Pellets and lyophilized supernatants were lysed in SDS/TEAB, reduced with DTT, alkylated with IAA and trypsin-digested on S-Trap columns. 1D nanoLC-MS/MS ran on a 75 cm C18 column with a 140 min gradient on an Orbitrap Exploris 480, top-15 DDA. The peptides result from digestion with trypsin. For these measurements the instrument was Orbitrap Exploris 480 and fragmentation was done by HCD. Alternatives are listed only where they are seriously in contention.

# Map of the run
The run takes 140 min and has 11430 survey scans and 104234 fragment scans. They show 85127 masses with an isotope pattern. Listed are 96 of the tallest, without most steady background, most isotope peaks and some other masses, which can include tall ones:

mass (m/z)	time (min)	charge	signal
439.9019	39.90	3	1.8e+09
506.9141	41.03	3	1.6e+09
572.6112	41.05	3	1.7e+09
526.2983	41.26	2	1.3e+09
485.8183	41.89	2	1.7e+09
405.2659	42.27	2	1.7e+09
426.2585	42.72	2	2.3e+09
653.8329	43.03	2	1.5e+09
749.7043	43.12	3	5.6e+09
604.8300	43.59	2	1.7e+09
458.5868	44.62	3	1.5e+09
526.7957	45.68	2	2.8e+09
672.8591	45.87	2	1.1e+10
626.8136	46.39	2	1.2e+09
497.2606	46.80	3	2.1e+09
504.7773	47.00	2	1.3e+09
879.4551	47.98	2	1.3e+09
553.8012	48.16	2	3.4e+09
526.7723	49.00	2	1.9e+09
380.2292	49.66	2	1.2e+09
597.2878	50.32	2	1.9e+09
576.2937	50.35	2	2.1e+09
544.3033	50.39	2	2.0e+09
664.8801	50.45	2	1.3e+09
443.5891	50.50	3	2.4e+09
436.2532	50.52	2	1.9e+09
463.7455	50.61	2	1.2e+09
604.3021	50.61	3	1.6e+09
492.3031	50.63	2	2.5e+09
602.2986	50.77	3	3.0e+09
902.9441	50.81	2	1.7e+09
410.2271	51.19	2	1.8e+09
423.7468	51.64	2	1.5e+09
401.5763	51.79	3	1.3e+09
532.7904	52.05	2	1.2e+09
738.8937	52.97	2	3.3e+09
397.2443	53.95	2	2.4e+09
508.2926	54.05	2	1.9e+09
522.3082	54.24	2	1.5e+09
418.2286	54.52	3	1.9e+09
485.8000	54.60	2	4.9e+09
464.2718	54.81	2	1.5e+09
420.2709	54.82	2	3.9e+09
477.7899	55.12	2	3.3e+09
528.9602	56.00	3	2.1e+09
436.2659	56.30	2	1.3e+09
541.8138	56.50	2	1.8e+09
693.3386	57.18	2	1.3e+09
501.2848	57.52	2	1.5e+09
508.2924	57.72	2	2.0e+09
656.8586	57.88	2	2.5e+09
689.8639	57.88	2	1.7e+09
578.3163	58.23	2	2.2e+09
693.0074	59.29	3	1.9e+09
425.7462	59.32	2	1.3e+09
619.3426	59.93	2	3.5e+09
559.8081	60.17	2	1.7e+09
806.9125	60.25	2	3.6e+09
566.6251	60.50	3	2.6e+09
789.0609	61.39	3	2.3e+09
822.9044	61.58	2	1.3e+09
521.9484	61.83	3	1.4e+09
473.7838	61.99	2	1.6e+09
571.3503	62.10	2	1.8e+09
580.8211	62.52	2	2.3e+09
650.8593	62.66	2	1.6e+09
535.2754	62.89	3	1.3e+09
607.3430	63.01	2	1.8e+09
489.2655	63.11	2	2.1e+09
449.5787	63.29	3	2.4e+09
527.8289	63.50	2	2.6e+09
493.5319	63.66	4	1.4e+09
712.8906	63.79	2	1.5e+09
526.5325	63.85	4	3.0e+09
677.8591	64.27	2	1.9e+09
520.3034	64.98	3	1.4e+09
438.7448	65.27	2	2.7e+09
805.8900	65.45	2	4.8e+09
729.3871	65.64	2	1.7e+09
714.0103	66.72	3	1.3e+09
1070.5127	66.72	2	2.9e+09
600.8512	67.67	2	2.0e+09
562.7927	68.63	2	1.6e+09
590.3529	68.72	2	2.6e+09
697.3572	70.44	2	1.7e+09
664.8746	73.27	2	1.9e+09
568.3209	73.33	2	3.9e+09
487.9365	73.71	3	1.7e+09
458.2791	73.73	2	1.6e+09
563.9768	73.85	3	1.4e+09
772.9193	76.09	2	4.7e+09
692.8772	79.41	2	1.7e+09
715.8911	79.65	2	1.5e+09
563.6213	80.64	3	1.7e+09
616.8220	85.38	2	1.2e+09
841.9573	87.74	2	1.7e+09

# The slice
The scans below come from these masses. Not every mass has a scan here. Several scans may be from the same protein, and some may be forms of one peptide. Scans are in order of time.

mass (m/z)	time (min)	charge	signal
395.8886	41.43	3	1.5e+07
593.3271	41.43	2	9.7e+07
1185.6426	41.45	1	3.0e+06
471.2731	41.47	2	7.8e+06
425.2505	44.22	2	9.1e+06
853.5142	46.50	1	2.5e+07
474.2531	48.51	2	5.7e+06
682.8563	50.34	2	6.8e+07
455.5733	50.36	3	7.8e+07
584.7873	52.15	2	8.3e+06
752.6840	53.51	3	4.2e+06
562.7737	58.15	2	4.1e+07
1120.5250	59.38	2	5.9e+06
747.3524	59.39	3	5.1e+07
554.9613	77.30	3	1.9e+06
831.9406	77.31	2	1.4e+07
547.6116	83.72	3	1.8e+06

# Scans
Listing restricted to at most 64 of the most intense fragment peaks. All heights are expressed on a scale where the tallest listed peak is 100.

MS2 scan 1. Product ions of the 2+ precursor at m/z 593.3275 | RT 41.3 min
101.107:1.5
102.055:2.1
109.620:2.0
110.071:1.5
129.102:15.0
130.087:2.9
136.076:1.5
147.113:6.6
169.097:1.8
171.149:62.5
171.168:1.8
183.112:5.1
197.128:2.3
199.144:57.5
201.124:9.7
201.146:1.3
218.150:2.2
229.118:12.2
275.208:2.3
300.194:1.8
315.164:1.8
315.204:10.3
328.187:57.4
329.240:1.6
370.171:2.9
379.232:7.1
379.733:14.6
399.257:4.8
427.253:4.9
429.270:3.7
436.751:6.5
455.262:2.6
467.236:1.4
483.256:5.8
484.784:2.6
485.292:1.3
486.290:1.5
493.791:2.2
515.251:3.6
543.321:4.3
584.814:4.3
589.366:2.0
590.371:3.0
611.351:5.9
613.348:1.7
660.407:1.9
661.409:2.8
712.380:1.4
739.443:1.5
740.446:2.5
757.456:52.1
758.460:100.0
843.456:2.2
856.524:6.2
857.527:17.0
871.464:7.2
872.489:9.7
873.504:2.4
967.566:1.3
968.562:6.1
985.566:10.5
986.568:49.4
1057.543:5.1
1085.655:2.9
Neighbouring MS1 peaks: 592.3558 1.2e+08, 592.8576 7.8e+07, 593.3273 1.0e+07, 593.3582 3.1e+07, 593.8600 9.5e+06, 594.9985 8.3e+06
Possible identities:
#1 KADGSLEGLPAK | good
Fragment ions: 101.107 [a1], 102.055 [E immonium], 129.102 [y1-H2O], 130.087 [y1-NH3], 147.113 [y1], 183.112 [b2-NH3], 201.124 [y2-NH3], 218.150 [y2], 315.164 [b3], 315.204 [y3], 584.814 [precursor-NH3(2+)], 843.456 [a9], 871.464 [b9], 1057.543 [y11]
Another precursor seems to contribute: VVEVPASNLKK (2+), giving 199.144 [b2], 275.208 [y2], 328.187 [b3], 427.253 [b4], 589.366 [y5], 660.407 [y6], 757.456 [y7], 856.524 [y8], 985.566 [y9]

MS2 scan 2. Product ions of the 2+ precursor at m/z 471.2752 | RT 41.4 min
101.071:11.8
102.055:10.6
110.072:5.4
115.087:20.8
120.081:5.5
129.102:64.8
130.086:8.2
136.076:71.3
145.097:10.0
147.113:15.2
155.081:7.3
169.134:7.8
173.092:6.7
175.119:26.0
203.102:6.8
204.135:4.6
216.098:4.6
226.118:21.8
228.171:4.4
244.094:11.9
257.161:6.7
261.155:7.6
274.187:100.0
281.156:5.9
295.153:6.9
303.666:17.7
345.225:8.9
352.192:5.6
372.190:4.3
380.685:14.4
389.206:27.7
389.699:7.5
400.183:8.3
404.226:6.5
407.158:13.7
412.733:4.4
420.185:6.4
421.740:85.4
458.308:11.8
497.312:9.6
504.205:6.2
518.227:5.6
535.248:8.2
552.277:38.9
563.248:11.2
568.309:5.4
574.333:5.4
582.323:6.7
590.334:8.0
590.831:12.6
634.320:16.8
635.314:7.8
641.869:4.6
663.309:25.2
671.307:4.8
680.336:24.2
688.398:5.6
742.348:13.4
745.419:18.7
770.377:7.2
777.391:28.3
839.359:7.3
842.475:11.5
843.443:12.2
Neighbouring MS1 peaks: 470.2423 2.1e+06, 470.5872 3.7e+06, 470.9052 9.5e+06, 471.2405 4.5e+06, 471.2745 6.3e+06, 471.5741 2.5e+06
Possible identities:
#1 VPGSQLVNK | firm
Fragment ions: 101.071 [Q immonium], 129.102 [y1-H2O], 130.086 [y1-NH3], 147.113 [y1], 169.134 [a2], 261.155 [y2], 412.733 [y8-H2O(2+)], 421.740 [y8(2+)], 582.323 [b6], 688.398 [y6], 745.419 [y7], 842.475 [y8]
Another precursor seems to contribute: VKNEYPQYDVR (3+), giving 175.119 [y1], 228.171 [b2], 274.187 [y2], 552.277 [y4], 634.320 [b5], 680.336 [y5], 777.391 [y6]

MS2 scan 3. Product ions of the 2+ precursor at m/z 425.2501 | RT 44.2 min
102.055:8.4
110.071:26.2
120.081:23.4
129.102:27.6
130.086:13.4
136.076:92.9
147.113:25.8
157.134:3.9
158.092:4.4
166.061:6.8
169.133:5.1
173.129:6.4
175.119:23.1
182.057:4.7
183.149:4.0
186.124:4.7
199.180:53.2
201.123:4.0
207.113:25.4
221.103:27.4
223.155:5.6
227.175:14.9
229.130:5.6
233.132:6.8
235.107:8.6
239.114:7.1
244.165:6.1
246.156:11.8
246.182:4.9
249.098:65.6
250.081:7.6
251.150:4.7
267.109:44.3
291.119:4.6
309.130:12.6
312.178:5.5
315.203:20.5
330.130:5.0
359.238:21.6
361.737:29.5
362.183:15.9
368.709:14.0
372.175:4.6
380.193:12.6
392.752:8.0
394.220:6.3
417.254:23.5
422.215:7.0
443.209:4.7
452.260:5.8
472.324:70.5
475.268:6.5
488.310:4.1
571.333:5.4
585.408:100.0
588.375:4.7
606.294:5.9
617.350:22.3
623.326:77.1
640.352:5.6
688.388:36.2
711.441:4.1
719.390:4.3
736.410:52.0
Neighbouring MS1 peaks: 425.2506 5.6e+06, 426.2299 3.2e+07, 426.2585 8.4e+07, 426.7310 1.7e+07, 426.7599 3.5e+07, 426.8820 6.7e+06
Possible identities:
#1 ILGNHPAK | firm
Fragment ions: 110.071 [H immonium], 129.102 [y1-H2O], 130.086 [y1-NH3], 147.113 [y1], 199.180 [a2], 201.123 [y2-NH3], 227.175 [b2], 309.130 [internal GNH], 315.203 [y3], 368.709 [y7(2+)], 422.215 [internal LGNH], 452.260 [y4], 606.294 [y6-NH3], 623.326 [y6], 719.390 [y7-NH3], 736.410 [y7]

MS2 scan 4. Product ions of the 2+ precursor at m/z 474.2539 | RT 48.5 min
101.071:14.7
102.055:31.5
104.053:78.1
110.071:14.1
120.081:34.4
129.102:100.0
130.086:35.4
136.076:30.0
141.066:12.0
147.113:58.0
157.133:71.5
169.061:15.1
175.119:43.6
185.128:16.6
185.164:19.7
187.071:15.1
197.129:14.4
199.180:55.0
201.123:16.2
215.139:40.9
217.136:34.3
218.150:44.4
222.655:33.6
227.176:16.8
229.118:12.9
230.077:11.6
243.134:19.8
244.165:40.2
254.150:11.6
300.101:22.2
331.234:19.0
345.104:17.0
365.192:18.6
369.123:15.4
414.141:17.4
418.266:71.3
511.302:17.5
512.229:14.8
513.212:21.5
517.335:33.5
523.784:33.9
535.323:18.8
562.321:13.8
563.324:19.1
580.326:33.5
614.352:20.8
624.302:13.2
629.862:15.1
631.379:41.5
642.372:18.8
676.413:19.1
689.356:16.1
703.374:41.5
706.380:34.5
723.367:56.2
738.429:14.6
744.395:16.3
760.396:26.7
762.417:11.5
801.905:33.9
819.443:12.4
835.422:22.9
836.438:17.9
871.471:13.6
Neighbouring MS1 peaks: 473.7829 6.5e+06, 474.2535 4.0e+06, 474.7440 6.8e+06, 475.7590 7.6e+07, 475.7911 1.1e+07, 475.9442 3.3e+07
Possible identities:
#1 MLTANEIR | tentative
#2 TAAGWEIAK picked at isotope +1 | speculative
Different peptides fit this precursor.
Fragment ions under the best match: 102.055 [E immonium], 104.053 [M immonium], 175.119 [y1], 217.136 [a2], 703.374 [y6]
Another precursor seems to contribute: EGMNVSLAK (2+), giving 147.113 [y1], 187.071 [b2], 218.150 [y2], 331.234 [y3], 418.266 [y4], 517.335 [y5], 631.379 [y6], 762.417 [y7], 819.443 [y8]

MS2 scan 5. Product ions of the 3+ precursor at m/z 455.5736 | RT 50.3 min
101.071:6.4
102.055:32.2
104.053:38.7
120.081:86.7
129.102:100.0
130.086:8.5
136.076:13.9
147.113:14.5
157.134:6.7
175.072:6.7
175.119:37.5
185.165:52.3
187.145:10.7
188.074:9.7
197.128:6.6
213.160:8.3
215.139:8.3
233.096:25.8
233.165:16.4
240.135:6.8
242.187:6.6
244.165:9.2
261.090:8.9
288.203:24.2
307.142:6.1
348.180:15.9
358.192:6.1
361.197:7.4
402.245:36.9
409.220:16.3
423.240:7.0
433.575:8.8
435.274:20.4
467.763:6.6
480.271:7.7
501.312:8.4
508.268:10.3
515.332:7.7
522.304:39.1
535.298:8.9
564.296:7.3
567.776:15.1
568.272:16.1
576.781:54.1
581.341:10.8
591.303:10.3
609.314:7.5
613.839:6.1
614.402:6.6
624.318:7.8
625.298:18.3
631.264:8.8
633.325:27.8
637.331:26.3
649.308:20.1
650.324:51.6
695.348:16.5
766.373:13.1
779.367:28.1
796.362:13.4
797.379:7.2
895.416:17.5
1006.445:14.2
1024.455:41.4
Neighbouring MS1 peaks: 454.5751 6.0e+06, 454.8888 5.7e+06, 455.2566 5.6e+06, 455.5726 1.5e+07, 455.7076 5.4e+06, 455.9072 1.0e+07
Possible identities:
#1 VIKEEEDSFLR | firm
Fragment ions: 102.055 [E immonium], 120.081 [F immonium], 175.119 [y1], 185.165 [a2], 213.160 [b2], 242.187 [internal IK], 288.203 [y2], 435.274 [y3], 522.304 [y4], 567.776 [y9-H2O(2+)], 568.272 [y9-NH3(2+)], 576.781 [y9(2+)], 624.318 [y10-H2O(2+)], 633.325 [y10(2+)], 637.331 [y5], 766.373 [y6], 895.416 [y7], 1006.445 [y8-H2O], 1024.455 [y8]
Another precursor seems to contribute: RFGFTESEYAR (3+), giving 361.197 [b3], 409.220 [y3], 508.268 [b4], 609.314 [b5], 625.298 [y5]

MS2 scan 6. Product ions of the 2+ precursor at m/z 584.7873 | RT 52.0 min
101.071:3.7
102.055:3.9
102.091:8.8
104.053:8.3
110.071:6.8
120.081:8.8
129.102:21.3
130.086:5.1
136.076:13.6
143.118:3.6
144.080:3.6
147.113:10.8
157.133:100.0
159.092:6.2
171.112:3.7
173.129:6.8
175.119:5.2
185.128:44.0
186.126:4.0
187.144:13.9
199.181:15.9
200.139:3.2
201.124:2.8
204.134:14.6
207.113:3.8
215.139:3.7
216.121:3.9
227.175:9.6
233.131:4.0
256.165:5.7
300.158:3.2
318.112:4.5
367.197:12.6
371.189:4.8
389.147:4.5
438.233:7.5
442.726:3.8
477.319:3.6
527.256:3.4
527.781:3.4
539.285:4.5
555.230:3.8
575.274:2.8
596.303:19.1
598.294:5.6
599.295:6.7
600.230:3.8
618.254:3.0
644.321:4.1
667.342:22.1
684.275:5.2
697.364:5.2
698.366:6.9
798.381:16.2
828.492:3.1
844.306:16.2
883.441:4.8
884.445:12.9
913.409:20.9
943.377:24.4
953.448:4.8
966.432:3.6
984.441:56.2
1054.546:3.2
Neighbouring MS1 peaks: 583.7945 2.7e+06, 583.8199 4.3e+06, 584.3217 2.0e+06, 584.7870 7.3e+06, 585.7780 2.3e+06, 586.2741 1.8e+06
Possible identities:
#1 AIADMAGTAYGK | firm
Fragment ions: 104.053 [M immonium], 129.102 [y1-H2O], 130.086 [y1-NH3], 136.076 [Y immonium], 147.113 [y1], 157.133 [a2], 185.128 [b2], 186.126 [y2-H2O], 204.134 [y2], 256.165 [b3], 300.158 [internal IAD], 318.112 [internal ADM], 367.197 [y3], 371.189 [b4], 389.147 [internal ADMA], 438.233 [y4], 539.285 [y5], 596.303 [y6], 667.342 [y7], 798.381 [y8], 913.409 [y9], 966.432 [y10-H2O], 984.441 [y10]
Another precursor seems to contribute: LGIWVAHGEGK (2+), giving 171.112 [b2], 527.256 [y5], 598.294 [y6], 697.364 [y7], 883.441 [y8]

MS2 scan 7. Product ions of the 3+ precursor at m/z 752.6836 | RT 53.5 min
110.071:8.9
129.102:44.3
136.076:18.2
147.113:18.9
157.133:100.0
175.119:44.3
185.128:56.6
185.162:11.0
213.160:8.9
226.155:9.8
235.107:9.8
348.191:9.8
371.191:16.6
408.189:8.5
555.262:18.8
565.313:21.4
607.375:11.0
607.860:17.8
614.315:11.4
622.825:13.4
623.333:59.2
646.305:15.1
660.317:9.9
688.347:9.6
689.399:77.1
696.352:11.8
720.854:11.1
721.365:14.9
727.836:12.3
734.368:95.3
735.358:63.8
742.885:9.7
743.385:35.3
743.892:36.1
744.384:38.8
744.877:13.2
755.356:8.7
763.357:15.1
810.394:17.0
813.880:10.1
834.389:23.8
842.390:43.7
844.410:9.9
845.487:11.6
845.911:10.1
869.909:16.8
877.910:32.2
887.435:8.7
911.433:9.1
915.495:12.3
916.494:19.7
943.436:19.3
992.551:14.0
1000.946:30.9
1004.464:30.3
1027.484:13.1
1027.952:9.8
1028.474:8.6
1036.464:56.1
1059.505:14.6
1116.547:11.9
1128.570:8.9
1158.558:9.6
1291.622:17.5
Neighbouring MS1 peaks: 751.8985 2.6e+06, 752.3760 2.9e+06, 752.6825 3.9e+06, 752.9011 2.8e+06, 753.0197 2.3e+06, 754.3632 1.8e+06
Against scan 6, the neutral mass is about 1087.47 Da heavier. Shared peaks include that scan's b2 and b4. Moved by the same mass: scan 6's y2 to 1291.622 (y11 here).
Possible identities:
#1 AIADMAGTAYGKDNQQDIAM(ox)R | firm
Fragment ions: 136.076 [Y immonium], 157.133 [a2], 175.119 [y1], 185.128 [b2], 371.191 [b4], 555.262 [b6-H2O], 646.305 [y11(2+)], 727.836 [y12(2+)], 763.357 [y13(2+)], 810.394 [y15-CH4SO(2+)], 813.880 [y14(2+)], 842.390 [y15(2+)], 845.911 [y16-CH4SO(2+)], 877.910 [y16(2+)], 911.433 [y17-CH4SO(2+)], 943.436 [y17(2+)], 1000.946 [y18(2+)], 1004.464 [b11-H2O], 1027.952 [y19-NH3(2+)], 1036.464 [y19(2+)], 1291.622 [y11]

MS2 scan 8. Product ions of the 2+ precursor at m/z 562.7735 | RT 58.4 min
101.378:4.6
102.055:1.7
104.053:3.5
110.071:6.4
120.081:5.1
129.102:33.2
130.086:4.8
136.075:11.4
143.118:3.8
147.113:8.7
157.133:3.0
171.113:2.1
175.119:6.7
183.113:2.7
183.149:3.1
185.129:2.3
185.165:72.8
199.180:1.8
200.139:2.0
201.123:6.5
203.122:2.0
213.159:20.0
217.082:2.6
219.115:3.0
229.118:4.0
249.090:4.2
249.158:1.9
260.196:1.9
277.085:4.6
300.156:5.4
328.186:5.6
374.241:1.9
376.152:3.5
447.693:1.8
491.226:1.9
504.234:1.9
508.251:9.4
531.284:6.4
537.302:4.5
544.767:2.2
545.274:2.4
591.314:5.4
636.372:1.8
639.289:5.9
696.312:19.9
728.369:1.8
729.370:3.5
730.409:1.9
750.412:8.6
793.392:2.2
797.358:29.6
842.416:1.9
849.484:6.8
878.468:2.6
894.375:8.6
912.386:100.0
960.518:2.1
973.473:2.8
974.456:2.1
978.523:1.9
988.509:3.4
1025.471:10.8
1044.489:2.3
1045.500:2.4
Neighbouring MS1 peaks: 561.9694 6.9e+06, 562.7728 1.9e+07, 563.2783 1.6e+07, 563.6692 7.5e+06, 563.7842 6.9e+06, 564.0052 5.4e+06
Possible identities:
#1 VIDTGMGFER | firm
Fragment ions: 102.055 [E immonium], 104.053 [M immonium], 120.081 [F immonium], 175.119 [y1], 185.165 [a2], 201.123 [internal ID-CO], 213.159 [b2], 217.082 [internal DT], 229.118 [internal ID], 328.186 [b3], 447.693 [y8-H2O(2+)], 491.226 [y4-NH3], 504.234 [y9-H2O(2+)], 508.251 [y4], 639.289 [y5], 696.312 [y6], 797.358 [y7], 894.375 [y8-H2O], 912.386 [y8], 1025.471 [y9]
Another precursor seems to contribute: KVLADLAMNHPEAFK (3+), giving 147.113 [y1], 591.314 [y5], 728.369 [y6], 842.416 [y7], 1044.489 [y9]

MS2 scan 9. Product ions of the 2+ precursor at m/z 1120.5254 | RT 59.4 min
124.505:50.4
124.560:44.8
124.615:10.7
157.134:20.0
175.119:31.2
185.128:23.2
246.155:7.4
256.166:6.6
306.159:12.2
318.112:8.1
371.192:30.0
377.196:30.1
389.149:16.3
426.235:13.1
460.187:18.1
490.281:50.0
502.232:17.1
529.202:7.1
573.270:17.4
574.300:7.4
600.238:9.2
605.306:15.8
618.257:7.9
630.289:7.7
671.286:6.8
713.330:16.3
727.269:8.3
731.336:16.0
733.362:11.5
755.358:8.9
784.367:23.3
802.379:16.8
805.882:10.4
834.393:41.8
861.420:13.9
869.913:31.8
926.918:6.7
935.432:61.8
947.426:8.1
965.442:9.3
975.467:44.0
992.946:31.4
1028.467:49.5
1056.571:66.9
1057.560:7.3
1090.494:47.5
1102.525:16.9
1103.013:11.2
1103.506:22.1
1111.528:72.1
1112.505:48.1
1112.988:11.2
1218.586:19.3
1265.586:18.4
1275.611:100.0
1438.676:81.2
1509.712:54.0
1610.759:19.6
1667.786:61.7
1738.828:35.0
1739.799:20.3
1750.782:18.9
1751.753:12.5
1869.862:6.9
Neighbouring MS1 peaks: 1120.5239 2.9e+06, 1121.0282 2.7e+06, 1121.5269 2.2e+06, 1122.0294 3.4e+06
Compared with scan 7, the neutral mass is about 15.99 Da lighter. The peaks in common include that scan's b2, b4 and y1. Moved by the same mass, divided by the ion's charge: scan 7's y11 to 1275.611, y13(2+) to 755.358, y14(2+) to 805.882, y15(2+) to 834.393, y16(2+) to 869.913.
Possible identities:
#1 AIADMAGTAYGKDNQQDIAMR | firm
Fragment ions: 157.134 [a2], 175.119 [y1], 185.128 [b2], 256.166 [b3], 306.159 [y2], 318.112 [internal ADM], 371.192 [b4], 377.196 [y3], 389.149 [internal ADMA], 490.281 [y4], 502.232 [b5], 573.270 [b6], 605.306 [y5], 630.289 [b7], 713.330 [b8-H2O], 731.336 [b8], 733.362 [y6], 755.358 [y13(2+)], 784.367 [b9-H2O], 802.379 [b9], 805.882 [y14(2+)], 834.393 [y15(2+)], 861.420 [y7], 869.913 [y16(2+)], 926.918 [y17-NH3(2+)], 935.432 [y17(2+)], 947.426 [b10-H2O], 965.442 [b10], 975.467 [y8], 992.946 [y18(2+)], 1028.467 [y19(2+)], 1090.494 [y9], 1111.528 [precursor-H2O(2+)], 1218.586 [y10], 1265.586 [b13], 1275.611 [y11], 1438.676 [y12], 1509.712 [y13], 1610.759 [y14], 1667.786 [y15], 1738.828 [y16], 1750.782 [b17], 1869.862 [y17]

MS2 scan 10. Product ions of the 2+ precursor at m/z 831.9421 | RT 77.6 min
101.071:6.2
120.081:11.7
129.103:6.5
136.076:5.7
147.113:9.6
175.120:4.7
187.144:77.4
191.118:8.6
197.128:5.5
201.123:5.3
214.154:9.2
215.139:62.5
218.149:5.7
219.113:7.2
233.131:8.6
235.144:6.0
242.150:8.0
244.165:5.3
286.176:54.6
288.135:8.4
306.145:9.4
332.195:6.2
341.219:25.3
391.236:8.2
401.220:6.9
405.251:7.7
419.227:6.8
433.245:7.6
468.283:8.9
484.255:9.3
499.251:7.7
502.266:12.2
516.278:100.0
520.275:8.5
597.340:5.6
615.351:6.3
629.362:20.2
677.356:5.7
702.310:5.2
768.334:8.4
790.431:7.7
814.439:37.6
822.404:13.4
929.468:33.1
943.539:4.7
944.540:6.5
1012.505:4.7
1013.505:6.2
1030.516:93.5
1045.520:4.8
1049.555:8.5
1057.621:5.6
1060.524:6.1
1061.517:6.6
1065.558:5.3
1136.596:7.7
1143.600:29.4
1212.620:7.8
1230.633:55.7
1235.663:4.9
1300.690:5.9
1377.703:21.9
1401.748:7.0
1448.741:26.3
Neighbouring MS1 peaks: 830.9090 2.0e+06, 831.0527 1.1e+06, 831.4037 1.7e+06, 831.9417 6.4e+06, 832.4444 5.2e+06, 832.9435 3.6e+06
Possible identities:
#1 TIAFSITDGQLPSNAK | firm
Fragment ions: 101.071 [Q immonium], 120.081 [F immonium], 129.103 [y1-H2O], 147.113 [y1], 187.144 [a2], 191.118 [internal AF-CO], 197.128 [b2-H2O], 201.123 [y2-NH3], 214.154 [internal QL-CO], 215.139 [b2], 218.149 [y2], 219.113 [internal AF], 242.150 [internal QL], 286.176 [b3], 288.135 [internal AFS-H2O], 306.145 [internal AFS], 332.195 [y3], 405.251 [a4], 419.227 [y4], 433.245 [b4], 499.251 [y5-NH3], 502.266 [b5-H2O], 516.278 [y5], 520.275 [b5], 615.351 [b6-H2O], 629.362 [y6], 814.439 [y8], 929.468 [y9], 1012.505 [y10-H2O], 1030.516 [y10], 1143.600 [y11], 1212.620 [y12-H2O], 1230.633 [y12], 1377.703 [y13], 1448.741 [y14]

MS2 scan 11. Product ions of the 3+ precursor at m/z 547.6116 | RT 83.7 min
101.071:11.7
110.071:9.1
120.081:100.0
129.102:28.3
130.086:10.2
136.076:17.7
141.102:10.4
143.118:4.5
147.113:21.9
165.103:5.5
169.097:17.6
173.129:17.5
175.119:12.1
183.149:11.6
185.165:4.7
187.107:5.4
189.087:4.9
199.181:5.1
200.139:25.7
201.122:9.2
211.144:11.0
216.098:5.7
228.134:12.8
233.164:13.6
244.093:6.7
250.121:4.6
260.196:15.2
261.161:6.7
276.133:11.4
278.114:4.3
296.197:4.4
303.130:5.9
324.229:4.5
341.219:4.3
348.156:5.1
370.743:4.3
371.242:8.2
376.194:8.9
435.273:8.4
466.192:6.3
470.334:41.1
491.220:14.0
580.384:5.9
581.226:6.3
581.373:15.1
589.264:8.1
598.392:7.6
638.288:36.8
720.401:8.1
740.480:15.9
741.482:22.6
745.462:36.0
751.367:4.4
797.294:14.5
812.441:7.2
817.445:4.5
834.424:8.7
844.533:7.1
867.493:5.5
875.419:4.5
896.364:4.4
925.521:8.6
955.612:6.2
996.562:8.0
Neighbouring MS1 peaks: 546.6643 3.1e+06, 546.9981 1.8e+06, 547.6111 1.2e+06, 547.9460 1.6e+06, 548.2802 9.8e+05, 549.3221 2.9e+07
Possible identities:
#1 TSNYDTDVFQPILK | good
#2 TSNYDTDVFQPIIK | speculative
Mass alone cannot separate the I and L versions.
Fragment ions under the best match: 101.071 [Q immonium], 120.081 [F immonium], 129.102 [y1-H2O], 130.086 [y1-NH3], 136.076 [Y immonium], 147.113 [y1], 189.087 [b2], 260.196 [y2], 303.130 [b3], 324.229 [internal PIL], 466.192 [b4], 470.334 [y4], 598.392 [y5], 745.462 [y6], 797.294 [b7], 844.533 [y7], 896.364 [b8]

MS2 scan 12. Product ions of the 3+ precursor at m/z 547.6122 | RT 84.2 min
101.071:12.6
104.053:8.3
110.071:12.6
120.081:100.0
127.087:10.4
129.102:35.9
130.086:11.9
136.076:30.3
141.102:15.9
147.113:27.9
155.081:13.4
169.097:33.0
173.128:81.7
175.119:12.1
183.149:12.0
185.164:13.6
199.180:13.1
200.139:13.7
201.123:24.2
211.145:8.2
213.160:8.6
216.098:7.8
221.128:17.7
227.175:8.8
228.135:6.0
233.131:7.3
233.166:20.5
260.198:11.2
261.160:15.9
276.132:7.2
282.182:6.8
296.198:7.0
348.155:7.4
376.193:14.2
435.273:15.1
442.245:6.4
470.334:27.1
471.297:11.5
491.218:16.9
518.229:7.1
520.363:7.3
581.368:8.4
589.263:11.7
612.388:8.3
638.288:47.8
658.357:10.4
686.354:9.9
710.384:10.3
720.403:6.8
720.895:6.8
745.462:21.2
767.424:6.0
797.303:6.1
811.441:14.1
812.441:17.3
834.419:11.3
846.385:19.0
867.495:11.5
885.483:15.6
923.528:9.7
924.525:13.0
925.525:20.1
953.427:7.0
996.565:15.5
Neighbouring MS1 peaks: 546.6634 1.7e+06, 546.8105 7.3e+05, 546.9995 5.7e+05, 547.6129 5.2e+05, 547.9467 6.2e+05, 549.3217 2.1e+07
Same precursor as scan 11 and at about the same time. Shared peaks include that scan's b7, y1, y2, y4 and y6.
Possible identities:
#1 TSNYDTDVFQPILK | fair
#2 TSNYDTDVFQPIIK | speculative
Mass alone cannot separate the I and L versions.
Fragment ions under the best match: 101.071 [Q immonium], 120.081 [F immonium], 129.102 [y1-H2O], 130.086 [y1-NH3], 136.076 [Y immonium], 147.113 [y1], 260.198 [y2], 470.334 [y4], 581.368 [y5-NH3], 745.462 [y6], 797.303 [b7]

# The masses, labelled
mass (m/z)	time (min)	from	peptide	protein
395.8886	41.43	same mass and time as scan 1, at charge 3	KADGSLEGLPAK	alaS
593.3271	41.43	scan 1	KADGSLEGLPAK	alaS
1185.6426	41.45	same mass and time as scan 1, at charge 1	KADGSLEGLPAK	alaS
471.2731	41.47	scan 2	VPGSQLVNK	alaS
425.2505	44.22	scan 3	ILGNHPAK	alaS
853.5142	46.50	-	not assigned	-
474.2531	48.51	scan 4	MLTANEIR (uncertain)	alaS, if the peptide is right
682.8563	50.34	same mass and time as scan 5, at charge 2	VIKEEEDSFLR	alaS
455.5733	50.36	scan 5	VIKEEEDSFLR	alaS
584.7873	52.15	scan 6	AIADMAGTAYGK	alaS
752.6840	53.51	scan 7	AIADMAGTAYGKDNQQDIAM(ox)R	alaS
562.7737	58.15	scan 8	VIDTGMGFER	alaS
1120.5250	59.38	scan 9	AIADMAGTAYGKDNQQDIAMR	alaS
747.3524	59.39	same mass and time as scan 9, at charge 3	AIADMAGTAYGKDNQQDIAMR	alaS
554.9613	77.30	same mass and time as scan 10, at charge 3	TIAFSITDGQLPSNAK	alaS
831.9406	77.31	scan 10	TIAFSITDGQLPSNAK	alaS
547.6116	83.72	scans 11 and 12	TSNYDTDVFQPILK	alaS

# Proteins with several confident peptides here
- Scans 1, 2, 3, 5, 6, 7, 8, 9, 10, 11 and 12: 9 peptides of Alanine--tRNA ligase (alaS, A0AAQ0LNU2, Bacteroides intestinalis). These scans cover residues 50-57, 194-202, 221-242, 251-285, 293-308 and 363-373 of its 872 residues. Scan 4 may belong here too.